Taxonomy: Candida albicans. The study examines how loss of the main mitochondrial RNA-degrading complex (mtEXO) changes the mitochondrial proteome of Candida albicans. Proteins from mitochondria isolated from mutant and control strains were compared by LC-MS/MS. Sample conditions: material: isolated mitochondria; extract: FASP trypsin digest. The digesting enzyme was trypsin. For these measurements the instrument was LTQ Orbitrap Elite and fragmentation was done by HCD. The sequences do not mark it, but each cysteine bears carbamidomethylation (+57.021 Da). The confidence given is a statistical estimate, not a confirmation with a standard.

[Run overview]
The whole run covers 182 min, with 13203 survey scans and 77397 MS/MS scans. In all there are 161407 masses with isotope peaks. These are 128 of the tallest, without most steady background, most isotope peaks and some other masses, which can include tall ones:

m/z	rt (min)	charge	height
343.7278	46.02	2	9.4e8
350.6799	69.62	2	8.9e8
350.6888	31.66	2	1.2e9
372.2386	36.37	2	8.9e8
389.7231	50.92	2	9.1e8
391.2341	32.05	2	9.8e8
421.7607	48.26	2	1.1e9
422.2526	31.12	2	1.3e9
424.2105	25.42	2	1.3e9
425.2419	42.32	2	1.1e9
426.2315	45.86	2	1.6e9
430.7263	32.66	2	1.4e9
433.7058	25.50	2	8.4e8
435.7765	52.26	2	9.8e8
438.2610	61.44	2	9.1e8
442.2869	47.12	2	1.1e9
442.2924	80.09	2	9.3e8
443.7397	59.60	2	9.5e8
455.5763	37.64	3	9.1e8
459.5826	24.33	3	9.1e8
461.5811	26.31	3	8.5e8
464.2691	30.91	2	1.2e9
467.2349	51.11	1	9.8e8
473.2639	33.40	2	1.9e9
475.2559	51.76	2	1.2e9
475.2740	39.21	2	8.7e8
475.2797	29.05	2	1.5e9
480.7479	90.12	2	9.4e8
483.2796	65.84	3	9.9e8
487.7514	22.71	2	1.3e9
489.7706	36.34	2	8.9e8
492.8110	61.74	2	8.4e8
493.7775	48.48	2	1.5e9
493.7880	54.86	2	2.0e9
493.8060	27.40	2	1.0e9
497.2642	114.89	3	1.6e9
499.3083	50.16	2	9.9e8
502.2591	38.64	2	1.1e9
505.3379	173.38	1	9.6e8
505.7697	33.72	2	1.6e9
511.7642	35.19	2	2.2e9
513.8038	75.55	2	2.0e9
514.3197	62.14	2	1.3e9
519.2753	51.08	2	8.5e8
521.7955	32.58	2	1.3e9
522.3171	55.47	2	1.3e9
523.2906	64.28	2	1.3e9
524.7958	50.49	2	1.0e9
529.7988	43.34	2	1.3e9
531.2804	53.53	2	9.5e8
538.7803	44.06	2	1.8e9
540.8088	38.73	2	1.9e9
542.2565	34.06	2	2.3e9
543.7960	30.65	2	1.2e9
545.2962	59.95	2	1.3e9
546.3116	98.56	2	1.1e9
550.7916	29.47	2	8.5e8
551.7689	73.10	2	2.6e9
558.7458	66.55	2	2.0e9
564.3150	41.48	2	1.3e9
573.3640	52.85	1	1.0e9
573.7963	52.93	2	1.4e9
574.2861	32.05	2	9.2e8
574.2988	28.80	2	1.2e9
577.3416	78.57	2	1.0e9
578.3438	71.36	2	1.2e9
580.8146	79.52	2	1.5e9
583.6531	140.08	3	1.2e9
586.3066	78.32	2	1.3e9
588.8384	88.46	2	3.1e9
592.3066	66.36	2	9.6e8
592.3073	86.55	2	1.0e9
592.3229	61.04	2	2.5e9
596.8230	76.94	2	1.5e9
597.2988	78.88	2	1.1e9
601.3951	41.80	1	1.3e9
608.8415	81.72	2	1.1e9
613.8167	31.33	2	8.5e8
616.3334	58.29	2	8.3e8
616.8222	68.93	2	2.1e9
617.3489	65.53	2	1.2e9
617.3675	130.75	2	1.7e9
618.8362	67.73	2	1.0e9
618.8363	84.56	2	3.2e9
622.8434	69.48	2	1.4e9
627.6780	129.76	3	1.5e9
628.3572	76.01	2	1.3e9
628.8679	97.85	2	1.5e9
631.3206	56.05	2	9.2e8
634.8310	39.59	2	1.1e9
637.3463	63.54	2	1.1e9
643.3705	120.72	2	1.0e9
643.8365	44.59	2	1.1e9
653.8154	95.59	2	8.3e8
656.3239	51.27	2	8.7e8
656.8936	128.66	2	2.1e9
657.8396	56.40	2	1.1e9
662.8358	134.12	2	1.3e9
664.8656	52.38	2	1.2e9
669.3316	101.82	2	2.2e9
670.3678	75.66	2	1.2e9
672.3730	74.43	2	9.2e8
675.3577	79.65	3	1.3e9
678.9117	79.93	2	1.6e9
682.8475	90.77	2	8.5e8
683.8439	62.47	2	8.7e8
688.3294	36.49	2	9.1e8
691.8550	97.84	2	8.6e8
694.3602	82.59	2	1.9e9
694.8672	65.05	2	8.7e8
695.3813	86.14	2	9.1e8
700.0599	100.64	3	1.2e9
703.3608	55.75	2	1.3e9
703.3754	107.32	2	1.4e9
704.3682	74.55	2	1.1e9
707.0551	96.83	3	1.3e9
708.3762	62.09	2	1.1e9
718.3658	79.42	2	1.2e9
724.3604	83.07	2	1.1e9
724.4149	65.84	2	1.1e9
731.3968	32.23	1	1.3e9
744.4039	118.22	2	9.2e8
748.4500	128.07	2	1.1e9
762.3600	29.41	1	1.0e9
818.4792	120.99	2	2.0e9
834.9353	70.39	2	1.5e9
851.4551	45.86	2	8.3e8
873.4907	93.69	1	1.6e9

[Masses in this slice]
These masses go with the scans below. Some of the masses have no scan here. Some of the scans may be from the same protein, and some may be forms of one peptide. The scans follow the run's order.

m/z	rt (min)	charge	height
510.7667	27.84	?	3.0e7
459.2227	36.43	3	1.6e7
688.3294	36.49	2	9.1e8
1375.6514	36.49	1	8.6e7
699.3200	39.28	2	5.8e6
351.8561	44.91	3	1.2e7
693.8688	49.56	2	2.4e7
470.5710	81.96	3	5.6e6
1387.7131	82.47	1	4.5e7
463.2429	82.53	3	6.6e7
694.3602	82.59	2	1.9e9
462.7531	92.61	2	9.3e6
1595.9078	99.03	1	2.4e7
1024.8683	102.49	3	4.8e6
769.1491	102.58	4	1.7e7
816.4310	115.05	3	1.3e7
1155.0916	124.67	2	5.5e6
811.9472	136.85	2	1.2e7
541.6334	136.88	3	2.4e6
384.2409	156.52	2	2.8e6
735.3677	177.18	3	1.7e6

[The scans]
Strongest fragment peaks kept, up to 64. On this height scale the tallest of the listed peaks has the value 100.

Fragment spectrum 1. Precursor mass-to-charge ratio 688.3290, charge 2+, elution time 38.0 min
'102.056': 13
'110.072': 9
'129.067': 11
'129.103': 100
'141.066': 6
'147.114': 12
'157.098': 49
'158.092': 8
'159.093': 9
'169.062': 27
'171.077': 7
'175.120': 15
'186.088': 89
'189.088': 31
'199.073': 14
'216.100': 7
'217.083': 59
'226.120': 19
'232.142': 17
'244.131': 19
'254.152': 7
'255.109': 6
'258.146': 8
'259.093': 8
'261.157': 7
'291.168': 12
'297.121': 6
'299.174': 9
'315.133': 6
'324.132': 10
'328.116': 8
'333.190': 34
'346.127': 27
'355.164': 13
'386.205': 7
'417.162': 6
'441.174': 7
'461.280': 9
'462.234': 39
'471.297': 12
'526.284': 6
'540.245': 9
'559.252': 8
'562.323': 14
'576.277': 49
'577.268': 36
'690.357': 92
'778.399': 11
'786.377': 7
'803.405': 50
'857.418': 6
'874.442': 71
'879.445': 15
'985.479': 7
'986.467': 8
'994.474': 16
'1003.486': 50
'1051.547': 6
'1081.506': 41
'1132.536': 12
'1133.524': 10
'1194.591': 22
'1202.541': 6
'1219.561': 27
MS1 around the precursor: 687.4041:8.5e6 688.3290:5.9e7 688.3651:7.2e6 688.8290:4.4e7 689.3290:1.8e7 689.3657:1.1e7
Candidates, best first:
* GVSEEANLNETGR, 0.99
From: ATP synthase subunit alpha (ATP1, A0A1D8PDC4)
Fragment assignments: 102.06 imm. E, 129.10 a2, 157.10 b2, 158.09 y1-NH3, 175.12 y1, 186.09 int. AN, 189.09 int. SE-CO, 199.07 int. SE-H2O, 217.08 int. SE, 226.12 b3-H2O, 232.14 y2, 244.13 b3, 259.09 int. EE, 297.12 int. EAN-H2O, 299.17 int. ANL, 315.13 int. EAN, 328.12 int. SEE-H2O, 333.19 y3, 346.13 int. SEE, 355.16 b4-H2O, 417.16 int. SEEA, 462.23 y4, 559.25 y5-NH3, 576.28 y5, 786.38 y7-NH3, 803.41 y7, 857.42 y8-NH3, 874.44 y8, 985.48 y9-H2O, 986.47 y9-NH3, 1003.49 y9, 1132.54 y10, 1202.54 y11-NH3, 1219.56 y11

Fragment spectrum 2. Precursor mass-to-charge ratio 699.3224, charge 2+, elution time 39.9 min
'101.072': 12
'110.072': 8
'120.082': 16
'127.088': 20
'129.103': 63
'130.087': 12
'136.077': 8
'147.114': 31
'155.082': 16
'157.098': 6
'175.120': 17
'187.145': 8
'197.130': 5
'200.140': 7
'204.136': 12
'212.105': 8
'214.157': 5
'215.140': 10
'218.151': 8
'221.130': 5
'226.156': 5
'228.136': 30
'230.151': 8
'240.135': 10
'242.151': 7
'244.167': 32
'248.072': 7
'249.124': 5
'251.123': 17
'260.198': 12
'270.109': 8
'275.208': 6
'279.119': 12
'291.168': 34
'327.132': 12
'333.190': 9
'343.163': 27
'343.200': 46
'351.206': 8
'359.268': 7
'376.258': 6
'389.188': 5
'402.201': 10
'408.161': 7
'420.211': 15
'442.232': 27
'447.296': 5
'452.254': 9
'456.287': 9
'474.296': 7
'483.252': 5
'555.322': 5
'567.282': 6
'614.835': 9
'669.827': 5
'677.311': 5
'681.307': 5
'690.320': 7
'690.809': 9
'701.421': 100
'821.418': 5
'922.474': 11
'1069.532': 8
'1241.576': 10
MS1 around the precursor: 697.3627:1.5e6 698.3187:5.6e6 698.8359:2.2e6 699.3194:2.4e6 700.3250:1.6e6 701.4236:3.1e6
Candidates, best first: unidentified

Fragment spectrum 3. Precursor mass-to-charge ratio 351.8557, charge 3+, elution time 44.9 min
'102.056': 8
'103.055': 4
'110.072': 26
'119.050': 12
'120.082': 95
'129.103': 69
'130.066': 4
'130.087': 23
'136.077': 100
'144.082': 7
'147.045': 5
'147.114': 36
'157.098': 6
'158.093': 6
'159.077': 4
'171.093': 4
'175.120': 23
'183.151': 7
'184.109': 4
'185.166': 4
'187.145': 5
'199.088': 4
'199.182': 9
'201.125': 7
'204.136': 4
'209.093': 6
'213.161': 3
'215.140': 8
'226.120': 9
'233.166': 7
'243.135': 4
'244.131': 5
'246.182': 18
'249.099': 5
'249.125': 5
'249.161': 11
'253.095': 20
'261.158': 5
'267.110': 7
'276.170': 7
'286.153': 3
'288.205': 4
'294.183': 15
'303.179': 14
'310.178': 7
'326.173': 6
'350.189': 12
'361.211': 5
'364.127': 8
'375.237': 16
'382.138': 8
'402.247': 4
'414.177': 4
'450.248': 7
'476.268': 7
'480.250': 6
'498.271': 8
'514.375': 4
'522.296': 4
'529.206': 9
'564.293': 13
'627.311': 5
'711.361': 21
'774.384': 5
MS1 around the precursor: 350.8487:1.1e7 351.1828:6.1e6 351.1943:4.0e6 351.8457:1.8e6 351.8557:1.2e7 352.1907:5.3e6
Candidates, best first:
* VDKFNFGAR, 0.99
From: Uncharacterized protein (CAALFM_C208200WA, A0A1D8PI34)
Fragment assignments: 120.08 imm. F, 158.09 y1-NH3, 175.12 y1, 286.15 y3-NH3, 303.18 y3, 326.17 b3-NH3, 450.25 y4, 564.29 y5, 711.36 y6

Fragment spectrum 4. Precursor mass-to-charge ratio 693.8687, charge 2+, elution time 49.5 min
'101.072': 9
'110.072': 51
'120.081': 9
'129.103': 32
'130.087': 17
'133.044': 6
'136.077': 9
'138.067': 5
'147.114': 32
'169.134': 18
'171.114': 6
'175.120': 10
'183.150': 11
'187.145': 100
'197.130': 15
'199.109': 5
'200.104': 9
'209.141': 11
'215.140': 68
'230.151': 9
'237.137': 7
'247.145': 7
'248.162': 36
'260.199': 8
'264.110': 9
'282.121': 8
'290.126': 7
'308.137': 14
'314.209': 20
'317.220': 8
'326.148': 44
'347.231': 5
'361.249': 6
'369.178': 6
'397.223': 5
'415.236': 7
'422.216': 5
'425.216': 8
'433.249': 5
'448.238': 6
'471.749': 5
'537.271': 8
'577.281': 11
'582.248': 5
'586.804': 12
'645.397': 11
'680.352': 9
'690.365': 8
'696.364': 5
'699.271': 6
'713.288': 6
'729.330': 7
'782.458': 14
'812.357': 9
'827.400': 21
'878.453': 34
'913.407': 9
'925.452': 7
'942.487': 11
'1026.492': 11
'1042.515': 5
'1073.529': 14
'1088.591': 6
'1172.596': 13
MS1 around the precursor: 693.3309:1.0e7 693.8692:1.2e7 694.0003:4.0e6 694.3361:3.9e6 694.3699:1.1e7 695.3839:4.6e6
Candidates, best first:
* TIVMCHGNIITK, 0.99
From: Uncharacterized protein (CAALFM_C208200WA, A0A1D8PI34)
Fragment assignments: 110.07 imm. H, 129.10 y1-H2O, 130.09 y1-NH3, 133.04 imm. C(cam), 147.11 y1, 187.15 a2, 197.13 b2-H2O, 215.14 b2, 230.15 y2-H2O, 248.16 y2, 314.21 b3, 361.25 y3, 422.22 int. HGNI, 471.75 y8^2, 537.27 y9^2, 586.80 y10^2, 645.40 y6, 782.46 y7, 913.41 b8, 942.49 y8, 1026.49 b9, 1073.53 y9, 1172.60 y10
Likely also present: STHVPVGDDQSQHLELCR (3+), giving 175.12 y1, 326.15 b3, 425.22 b4, 448.24 y3, 577.28 y4, 690.37 y5, 1042.52 y8

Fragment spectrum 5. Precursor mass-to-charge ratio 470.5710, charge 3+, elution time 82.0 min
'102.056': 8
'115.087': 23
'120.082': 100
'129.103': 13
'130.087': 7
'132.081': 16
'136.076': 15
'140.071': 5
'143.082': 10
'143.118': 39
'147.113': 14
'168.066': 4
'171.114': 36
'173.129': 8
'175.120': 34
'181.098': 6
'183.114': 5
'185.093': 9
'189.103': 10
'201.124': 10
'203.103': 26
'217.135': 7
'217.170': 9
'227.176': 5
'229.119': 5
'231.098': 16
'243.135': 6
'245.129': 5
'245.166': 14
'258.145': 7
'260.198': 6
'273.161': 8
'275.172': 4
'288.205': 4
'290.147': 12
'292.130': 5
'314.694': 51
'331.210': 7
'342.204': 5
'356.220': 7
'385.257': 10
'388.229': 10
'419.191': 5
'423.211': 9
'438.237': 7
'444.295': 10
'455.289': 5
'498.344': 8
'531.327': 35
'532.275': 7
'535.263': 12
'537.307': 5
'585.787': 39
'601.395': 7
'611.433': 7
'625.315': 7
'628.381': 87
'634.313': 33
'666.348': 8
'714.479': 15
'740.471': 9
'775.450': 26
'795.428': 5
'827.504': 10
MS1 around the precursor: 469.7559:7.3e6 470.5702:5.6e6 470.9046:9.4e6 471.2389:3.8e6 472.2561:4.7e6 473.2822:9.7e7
Candidates, best first:
* AAPTEVSSILEDR with a sodium ion in place of a proton (+21.982 Da) (unlocalised), 0.90
From: ATP synthase subunit alpha (ATP1, A0A1D8PDC4)
Fragment assignments: 102.06 imm. E, 115.09 a2, 143.08 b2, 175.12 y1, 290.15 y2, 419.19 y3, 423.21 y11^3, 532.28 y4, 535.26 y9^2, 585.79 y10^2, 634.31 y11^2

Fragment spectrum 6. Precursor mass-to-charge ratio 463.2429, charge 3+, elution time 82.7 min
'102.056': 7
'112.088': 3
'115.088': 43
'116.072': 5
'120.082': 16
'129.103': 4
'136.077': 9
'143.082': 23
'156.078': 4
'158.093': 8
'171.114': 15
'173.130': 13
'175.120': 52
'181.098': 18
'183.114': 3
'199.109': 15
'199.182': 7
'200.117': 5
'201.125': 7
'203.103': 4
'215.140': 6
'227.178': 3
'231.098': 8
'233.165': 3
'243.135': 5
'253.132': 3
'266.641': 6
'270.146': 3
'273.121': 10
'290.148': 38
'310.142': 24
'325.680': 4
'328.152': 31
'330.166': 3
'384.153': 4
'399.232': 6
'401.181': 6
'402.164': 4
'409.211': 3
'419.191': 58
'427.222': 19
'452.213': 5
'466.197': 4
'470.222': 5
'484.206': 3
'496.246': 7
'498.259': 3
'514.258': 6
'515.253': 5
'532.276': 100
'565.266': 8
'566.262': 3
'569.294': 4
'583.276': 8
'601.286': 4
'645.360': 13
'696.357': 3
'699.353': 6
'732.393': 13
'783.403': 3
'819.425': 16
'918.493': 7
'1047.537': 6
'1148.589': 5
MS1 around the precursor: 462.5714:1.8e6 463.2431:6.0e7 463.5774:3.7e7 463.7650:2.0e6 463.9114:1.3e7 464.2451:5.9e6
Against scan 5, the neutral mass is about 21.98 Da lighter. Recurring here: that scan's b2, y1, y2, y3 and y4.
Candidates, best first:
* AAPTEVSSILEDR, 0.99
From: ATP synthase subunit alpha (ATP1, A0A1D8PDC4)
Fragment assignments: 102.06 imm. E, 112.09 imm. R-NH3, 115.09 a2, 143.08 b2, 158.09 y1-NH3, 171.11 int. PT-CO, 173.13 int. SI-CO, 175.12 y1, 181.10 int. PT-H2O, 183.11 int. SI-H2O, 199.11 int. PT, 199.18 int. IL-CO, 201.13 int. SI, 203.10 int. TE-CO, 215.14 int. LE-CO, 227.18 int. IL, 231.10 int. TE, 243.14 int. LE, 266.64 y4^2, 270.15 int. APT, 273.12 y2-NH3, 290.15 y2, 310.14 int. PTE-H2O, 328.15 int. PTE, 330.17 int. TEV, 401.18 y3-H2O, 402.16 y3-NH3, 419.19 y3, 427.22 int. PTEV, 452.21 b5-H2O, 470.22 b5, 514.26 int. PTEVS, 515.25 y4-NH3, 532.28 y4, 569.29 b6, 601.29 int. PTEVSS, 645.36 y5, 732.39 y6, 819.43 y7, 918.49 y8, 1047.54 y9, 1148.59 y10

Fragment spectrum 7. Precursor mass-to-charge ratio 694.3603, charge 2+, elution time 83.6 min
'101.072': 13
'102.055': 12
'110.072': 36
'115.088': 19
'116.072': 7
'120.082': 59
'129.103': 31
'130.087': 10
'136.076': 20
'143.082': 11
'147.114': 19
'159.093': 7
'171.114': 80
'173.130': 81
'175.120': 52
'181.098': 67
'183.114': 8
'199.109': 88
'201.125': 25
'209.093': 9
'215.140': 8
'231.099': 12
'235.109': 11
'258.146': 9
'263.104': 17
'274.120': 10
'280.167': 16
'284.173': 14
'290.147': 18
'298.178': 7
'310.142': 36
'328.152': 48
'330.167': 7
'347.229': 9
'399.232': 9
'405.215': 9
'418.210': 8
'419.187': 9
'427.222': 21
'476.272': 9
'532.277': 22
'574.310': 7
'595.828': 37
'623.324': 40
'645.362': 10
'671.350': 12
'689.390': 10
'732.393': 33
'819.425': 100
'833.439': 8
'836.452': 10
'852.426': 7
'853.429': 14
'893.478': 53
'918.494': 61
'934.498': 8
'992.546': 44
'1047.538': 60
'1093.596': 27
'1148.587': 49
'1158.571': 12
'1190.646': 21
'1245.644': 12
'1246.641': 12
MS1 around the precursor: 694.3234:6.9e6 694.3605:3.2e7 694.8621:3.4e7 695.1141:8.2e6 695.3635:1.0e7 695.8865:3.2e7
The same neutral mass as scan 6, at another charge. Recurring here: scan 6's y3, y4, y5, y6, y7, y8, y9 and y10.
Candidates, best first:
* AAPTEVSSILEDR, 0.99
From: ATP synthase subunit alpha (ATP1, A0A1D8PDC4)
Fragment assignments: 102.06 imm. E, 115.09 a2, 143.08 b2, 175.12 y1, 290.15 y2, 310.14 int. PTE-H2O, 328.15 int. PTE, 330.17 int. TEV, 419.19 y3, 427.22 int. PTEV, 532.28 y4, 623.32 y11^2, 645.36 y5, 732.39 y6, 819.43 y7, 918.49 y8, 1047.54 y9, 1148.59 y10, 1245.64 y11, 1246.64 y11+i

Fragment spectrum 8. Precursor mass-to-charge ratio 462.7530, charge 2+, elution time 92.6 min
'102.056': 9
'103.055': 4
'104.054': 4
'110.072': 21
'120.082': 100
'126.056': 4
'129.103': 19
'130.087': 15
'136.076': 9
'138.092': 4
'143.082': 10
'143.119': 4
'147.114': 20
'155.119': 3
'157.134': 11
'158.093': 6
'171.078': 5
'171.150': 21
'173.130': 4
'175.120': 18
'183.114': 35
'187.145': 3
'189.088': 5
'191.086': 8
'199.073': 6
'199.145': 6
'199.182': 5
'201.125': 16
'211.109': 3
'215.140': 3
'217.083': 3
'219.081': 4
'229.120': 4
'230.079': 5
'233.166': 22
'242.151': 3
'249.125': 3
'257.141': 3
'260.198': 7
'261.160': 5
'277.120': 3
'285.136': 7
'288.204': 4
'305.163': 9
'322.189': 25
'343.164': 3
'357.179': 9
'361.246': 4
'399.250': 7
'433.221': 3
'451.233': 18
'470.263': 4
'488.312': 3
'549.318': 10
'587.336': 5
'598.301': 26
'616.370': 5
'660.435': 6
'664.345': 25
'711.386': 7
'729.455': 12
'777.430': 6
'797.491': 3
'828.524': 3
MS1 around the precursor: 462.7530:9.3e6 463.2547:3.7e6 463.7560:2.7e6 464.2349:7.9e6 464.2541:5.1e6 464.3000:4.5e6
Candidates, best first:
* FIKSMGNK, 0.50
From: Uncharacterized protein (CAALFM_C208200WA, A0A1D8PI34), if the peptide is right
Fragment assignments: 104.05 imm. M, 120.08 imm. F, 129.10 y1-H2O, 130.09 y1-NH3, 147.11 y1, 233.17 a2, 261.16 b2, 664.35 b6, 777.43 y7

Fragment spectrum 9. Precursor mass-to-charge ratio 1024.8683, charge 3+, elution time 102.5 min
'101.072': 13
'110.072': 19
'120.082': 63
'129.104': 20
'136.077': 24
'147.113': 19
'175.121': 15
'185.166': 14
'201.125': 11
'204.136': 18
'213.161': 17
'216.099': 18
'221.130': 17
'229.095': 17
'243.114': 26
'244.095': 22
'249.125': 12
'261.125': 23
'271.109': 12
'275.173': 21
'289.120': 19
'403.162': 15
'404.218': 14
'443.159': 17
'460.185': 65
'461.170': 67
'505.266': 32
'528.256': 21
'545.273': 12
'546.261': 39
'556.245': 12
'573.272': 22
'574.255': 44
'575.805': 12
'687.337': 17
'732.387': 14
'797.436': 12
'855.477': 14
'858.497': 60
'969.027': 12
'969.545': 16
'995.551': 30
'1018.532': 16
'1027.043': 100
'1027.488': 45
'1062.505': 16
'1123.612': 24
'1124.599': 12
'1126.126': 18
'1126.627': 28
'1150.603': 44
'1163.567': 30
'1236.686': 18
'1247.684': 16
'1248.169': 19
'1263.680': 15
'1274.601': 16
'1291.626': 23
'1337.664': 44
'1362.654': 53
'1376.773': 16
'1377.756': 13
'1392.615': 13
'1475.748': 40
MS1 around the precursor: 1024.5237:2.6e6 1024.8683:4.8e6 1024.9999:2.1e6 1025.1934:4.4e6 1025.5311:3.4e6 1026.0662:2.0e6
Candidates, best first:
* FTNNTNESNLNIAYVIIPDREHNLAAK via the M+1 peak, 0.80
From: Uncharacterized protein (CAALFM_C208200WA, A0A1D8PI34), if the peptide is right
Fragment assignments: 110.07 imm. H, 120.08 imm. F, 129.10 y1-H2O, 136.08 imm. Y, 147.11 y1, 201.13 y2-NH3, 221.13 a2, 249.13 b2, 460.19 b4-NH3, 575.81 y10^2, 855.48 y15^2, 969.03 y17^2, 1018.53 prec-H2O^3, 1126.13 y20^2, 1126.63 y20^2+i, 1150.60 y10, 1263.68 y11, 1362.65 b12, 1376.77 y12

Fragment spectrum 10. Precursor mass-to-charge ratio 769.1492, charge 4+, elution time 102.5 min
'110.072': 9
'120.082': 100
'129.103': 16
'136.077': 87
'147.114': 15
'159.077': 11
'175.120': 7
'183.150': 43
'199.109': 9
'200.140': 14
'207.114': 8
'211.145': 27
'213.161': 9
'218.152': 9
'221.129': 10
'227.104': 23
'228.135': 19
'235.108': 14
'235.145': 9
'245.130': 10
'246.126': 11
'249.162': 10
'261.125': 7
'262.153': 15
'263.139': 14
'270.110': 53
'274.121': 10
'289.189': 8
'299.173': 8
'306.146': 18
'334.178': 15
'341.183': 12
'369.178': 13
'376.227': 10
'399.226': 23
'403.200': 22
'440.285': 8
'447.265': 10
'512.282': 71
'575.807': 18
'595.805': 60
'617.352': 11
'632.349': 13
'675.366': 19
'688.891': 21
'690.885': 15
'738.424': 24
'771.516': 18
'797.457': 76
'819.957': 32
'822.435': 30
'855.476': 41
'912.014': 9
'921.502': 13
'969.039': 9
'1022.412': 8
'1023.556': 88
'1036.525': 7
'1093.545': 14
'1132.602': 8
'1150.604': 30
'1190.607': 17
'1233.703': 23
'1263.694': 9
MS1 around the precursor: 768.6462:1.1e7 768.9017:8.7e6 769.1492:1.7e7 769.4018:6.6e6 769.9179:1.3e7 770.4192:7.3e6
Candidates, best first:
* FTNNTNESNLNIAYVIIPDREHNLAAK via the M+2 peak, 0.80
From: Uncharacterized protein (CAALFM_C208200WA, A0A1D8PI34), if the peptide is right
Fragment assignments: 110.07 imm. H, 120.08 imm. F, 129.10 y1-H2O, 136.08 imm. Y, 147.11 y1, 200.14 y2-H2O, 218.15 y2, 221.13 a2, 289.19 y3, 299.17 int. NIA, 334.18 int. AYV, 376.23 int. YVI, 447.27 int. IAYV, 575.81 y10^2, 632.35 y11^2, 688.89 y12^2, 738.42 y13^2, 819.96 y14^2, 855.48 y15^2, 912.01 y16^2, 921.50 y8-NH3, 969.04 y17^2, 1036.53 y9-NH3, 1132.60 y10-H2O, 1150.60 y10, 1263.69 y11

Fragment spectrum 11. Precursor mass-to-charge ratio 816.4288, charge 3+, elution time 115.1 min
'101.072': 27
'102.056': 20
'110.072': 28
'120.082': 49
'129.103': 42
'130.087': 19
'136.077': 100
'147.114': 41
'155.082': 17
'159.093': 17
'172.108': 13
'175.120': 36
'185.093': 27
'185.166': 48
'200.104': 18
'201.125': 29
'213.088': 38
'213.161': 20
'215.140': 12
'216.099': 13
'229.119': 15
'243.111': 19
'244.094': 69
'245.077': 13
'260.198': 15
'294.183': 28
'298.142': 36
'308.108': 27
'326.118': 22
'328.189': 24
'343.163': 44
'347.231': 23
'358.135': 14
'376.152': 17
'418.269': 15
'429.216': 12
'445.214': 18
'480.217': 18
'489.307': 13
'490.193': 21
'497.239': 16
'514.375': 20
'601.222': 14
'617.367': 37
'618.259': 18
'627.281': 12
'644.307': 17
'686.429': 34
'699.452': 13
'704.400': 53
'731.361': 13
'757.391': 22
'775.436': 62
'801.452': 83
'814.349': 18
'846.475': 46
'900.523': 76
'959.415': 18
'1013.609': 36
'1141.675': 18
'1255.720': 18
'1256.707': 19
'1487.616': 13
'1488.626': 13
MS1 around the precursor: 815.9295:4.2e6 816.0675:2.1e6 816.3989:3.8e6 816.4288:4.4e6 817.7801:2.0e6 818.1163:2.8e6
Candidates, best first:
* LVDINHSKPGLEAIYNSWDFK via the M+1 peak, 0.30
* IVDINHSKPGLEAIYNSWDFK via the M+1 peak, 0.30
From: Uncharacterized protein (CAALFM_C208200WA, A0A1D8PI34), if the peptide is right
Fragment assignments for the first candidate: 102.06 imm. E, 110.07 imm. H, 120.08 imm. F, 129.10 y1-H2O, 130.09 y1-NH3, 136.08 imm. Y, 147.11 y1, 159.09 imm. W, 185.17 a2, 213.16 b2, 294.18 y2, 328.19 b3, 343.16 int. DIN, 480.22 y7^2

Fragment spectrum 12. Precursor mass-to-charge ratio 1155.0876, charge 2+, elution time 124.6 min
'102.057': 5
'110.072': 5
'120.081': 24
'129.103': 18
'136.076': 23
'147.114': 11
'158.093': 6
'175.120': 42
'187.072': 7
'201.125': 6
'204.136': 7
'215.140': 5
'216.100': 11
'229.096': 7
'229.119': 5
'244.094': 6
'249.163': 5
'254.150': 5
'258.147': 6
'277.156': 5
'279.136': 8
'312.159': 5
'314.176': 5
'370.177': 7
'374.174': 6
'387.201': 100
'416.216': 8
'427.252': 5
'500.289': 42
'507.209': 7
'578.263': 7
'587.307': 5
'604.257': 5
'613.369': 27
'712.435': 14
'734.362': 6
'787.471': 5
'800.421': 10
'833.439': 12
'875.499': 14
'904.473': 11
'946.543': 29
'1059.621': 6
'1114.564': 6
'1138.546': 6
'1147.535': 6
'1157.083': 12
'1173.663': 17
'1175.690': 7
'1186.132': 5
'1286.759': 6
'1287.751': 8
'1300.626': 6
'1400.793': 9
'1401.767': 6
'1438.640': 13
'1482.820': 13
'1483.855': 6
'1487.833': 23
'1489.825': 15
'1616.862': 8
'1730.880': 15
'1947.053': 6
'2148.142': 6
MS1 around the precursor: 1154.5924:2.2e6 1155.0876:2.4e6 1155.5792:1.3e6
Candidates, best first:
* FTNNTNESNLNIAYVIIPDR via the M+1 peak, 0.95
From: Uncharacterized protein (CAALFM_C208200WA, A0A1D8PI34)
Fragment assignments: 102.06 imm. E, 120.08 imm. F, 136.08 imm. Y, 158.09 y1-NH3, 175.12 y1, 216.10 int. TN, 229.10 int. NN, 244.09 int. NE, 370.18 y3-NH3, 387.20 y3, 500.29 y4, 578.26 b5, 613.37 y5, 712.44 y6, 800.42 y14-NH3^2, 875.50 y7, 946.54 y8, 1059.62 y9, 1173.66 y10, 1286.76 y11, 1287.75 y11+i, 1400.79 y12, 1487.83 y13, 1616.86 y14, 1730.88 y15

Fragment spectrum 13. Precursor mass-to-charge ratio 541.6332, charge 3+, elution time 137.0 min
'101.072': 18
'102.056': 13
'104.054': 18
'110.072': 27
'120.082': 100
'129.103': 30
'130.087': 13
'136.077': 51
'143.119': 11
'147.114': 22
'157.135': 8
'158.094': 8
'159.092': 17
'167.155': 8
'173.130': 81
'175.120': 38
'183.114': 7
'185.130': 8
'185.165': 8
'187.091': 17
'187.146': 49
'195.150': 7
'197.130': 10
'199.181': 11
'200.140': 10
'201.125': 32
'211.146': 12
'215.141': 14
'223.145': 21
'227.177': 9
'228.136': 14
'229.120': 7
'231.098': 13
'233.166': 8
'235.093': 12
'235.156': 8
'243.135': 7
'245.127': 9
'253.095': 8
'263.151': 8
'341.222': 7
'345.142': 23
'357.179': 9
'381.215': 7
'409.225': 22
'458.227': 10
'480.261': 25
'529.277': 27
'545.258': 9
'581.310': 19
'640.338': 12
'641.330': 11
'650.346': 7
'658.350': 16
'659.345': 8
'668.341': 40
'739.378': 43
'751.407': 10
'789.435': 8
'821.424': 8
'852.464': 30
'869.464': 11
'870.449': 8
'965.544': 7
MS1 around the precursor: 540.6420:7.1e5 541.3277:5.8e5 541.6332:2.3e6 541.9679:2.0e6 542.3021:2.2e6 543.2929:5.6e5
Candidates, best first:
* SLTENILLASTAFSR, 0.99
From: Uncharacterized protein (CAALFM_C208200WA, A0A1D8PI34)
Fragment assignments: 102.06 imm. E, 120.08 imm. F, 157.14 int. LA-CO, 158.09 y1-NH3, 173.13 a2, 175.12 y1, 183.11 b2-H2O, 185.13 int. LA, 187.15 int. LT-CO, 197.13 int. LT-H2O, 199.18 int. IL-CO, 200.14 int. NI-CO, 201.13 b2, 215.14 int. LT, 227.18 int. IL, 228.14 int. NI, 231.10 int. TE, 245.13 y2-NH3, 341.22 int. NIL, 345.14 int. TEN, 357.18 int. ENI, 409.23 y3, 458.23 int. LTEN, 480.26 y4, 545.26 b5, 581.31 y5, 640.34 b6-H2O, 658.35 b6, 668.34 y6, 739.38 y7, 852.46 y8, 965.54 y9

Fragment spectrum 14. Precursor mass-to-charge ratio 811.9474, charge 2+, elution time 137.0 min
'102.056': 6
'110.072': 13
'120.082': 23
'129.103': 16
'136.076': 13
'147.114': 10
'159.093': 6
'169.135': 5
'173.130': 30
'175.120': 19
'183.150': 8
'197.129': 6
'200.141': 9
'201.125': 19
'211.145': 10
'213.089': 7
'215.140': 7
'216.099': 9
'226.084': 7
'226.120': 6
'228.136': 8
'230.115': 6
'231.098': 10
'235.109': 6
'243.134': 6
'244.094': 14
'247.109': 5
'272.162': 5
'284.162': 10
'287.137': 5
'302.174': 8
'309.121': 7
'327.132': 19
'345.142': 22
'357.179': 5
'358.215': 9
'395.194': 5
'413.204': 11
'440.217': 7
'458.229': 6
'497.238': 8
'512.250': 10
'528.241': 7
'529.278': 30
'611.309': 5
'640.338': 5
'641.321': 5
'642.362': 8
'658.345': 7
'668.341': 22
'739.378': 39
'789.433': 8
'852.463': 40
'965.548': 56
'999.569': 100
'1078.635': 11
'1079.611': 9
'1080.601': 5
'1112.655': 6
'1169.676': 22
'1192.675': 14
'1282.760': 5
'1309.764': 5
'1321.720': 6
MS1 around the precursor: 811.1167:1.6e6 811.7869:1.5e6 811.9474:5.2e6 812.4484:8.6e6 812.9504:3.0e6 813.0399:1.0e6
The same neutral mass as scan 13, in a different charge state and at about the same time. Shared peaks include that scan's b2, b6, y1, y6, y7, y8 and y9.
Candidates, best first:
* SLTENILLASTAFSR, 0.99
From: Uncharacterized protein (CAALFM_C208200WA, A0A1D8PI34)
Fragment assignments: 102.06 imm. E, 120.08 imm. F, 173.13 a2, 175.12 y1, 201.13 b2, 272.16 int. LAS, 284.16 b3-H2O, 302.17 b3, 327.13 int. TEN-H2O, 345.14 int. TEN, 357.18 int. ENI, 413.20 b4-H2O, 458.23 int. LTEN, 640.34 b6-H2O, 641.32 b6-NH3, 658.35 b6, 668.34 y6, 739.38 y7, 852.46 y8, 965.55 y9, 1078.64 y10, 1192.68 y11, 1321.72 y12

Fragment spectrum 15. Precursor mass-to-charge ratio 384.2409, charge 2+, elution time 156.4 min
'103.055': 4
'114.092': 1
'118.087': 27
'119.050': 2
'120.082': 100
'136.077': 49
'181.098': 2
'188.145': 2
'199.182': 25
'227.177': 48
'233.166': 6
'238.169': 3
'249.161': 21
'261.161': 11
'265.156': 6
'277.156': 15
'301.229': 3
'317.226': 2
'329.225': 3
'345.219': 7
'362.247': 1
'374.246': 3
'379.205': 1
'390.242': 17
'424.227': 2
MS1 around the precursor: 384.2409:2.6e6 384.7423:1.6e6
Candidates, best first: no confident match

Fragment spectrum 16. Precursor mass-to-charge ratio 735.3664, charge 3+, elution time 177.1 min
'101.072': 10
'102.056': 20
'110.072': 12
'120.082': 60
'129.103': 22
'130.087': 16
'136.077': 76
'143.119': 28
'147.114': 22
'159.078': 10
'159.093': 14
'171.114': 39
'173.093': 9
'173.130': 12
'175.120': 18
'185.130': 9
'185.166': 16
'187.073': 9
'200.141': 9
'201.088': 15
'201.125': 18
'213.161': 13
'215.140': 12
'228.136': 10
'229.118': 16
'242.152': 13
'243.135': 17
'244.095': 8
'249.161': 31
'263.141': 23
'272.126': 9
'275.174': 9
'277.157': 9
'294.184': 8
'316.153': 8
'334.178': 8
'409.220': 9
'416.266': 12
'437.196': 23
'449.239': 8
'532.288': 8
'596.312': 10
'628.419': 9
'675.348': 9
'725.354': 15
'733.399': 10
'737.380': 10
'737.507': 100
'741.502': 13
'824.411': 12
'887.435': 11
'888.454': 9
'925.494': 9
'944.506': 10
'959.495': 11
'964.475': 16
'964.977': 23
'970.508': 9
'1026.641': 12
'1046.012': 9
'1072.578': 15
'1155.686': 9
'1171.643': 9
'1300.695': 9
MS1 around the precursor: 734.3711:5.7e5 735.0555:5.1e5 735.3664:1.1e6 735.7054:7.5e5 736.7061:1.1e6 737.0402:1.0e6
Candidates, best first:
* IYGLNNIQAEELVEFSSGAK plus a sodium ion in place of a proton (+21.982 Da), site not determined, 0.90
From: ATP synthase subunit alpha (ATP1, A0A1D8PDC4)
Fragment assignments: 101.07 imm. Q, 102.06 imm. E, 120.08 imm. F, 129.10 y1-H2O, 130.09 y1-NH3, 136.08 imm. Y, 147.11 y1, 173.09 y4-NH3^2, 200.14 y2-H2O, 201.13 y2-NH3, 249.16 a2, 275.17 y3, 277.16 b2, 334.18 b3, 449.24 y5, 596.31 y6, 675.35 b6, 725.35 y7, 964.48 y18^2, 964.98 y18^2+i, 970.51 b9-NH3, 1046.01 y19^2

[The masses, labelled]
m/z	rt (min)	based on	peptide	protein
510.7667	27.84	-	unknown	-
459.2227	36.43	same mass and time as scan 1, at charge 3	GVSEEANLNETGR	ATP1
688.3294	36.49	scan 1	GVSEEANLNETGR	ATP1
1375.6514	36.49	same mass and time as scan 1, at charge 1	GVSEEANLNETGR	ATP1
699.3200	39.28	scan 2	unknown	-
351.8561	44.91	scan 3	VDKFNFGAR	Uncharacterized protein (A0A1D8PI34)
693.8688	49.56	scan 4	TIVMCHGNIITK	Uncharacterized protein (A0A1D8PI34)
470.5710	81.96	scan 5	AAPTEVSSILEDR with a sodium ion in place of a proton (+21.982 Da); the site is not settled	ATP1
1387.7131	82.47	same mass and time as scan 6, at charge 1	AAPTEVSSILEDR	ATP1
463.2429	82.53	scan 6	AAPTEVSSILEDR	ATP1
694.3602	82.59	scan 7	AAPTEVSSILEDR	ATP1
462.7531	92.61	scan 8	FIKSMGNK (uncertain)	Uncharacterized protein (A0A1D8PI34), if the peptide is right
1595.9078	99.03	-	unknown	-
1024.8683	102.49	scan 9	FTNNTNESNLNIAYVIIPDREHNLAAK via the M+1 peak (uncertain)	Uncharacterized protein (A0A1D8PI34), if the peptide is right
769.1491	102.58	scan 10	FTNNTNESNLNIAYVIIPDREHNLAAK via the M+2 peak (uncertain)	Uncharacterized protein (A0A1D8PI34), if the peptide is right
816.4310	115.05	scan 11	LVDINHSKPGLEAIYNSWDFK via the M+1 peak (only a guess)	Uncharacterized protein (A0A1D8PI34), if the peptide is right
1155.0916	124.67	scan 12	FTNNTNESNLNIAYVIIPDR via the M+1 peak	Uncharacterized protein (A0A1D8PI34)
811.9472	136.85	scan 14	SLTENILLASTAFSR	Uncharacterized protein (A0A1D8PI34)
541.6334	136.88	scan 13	SLTENILLASTAFSR	Uncharacterized protein (A0A1D8PI34)
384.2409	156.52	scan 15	unknown	-
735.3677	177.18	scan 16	IYGLNNIQAEELVEFSSGAK with a sodium ion in place of a proton (+21.982 Da); the site is not settled	ATP1

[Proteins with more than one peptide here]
- Scans 1, 5, 6, 7 and 16: 3 peptides of ATP synthase subunit alpha (ATP1, A0A1D8PDC4). These scans cover residues 41-53, 56-68 and 79-98 of its 546 residues.
- Scans 3, 4, 12, 13 and 14: 4 peptides of Uncharacterized protein (CAALFM_C208200WA, A0A1D8PI34). These scans cover residues 13-36, 67-86 and 256-267 of its 278 residues. Scans 8, 9, 10 and 11 may belong here too.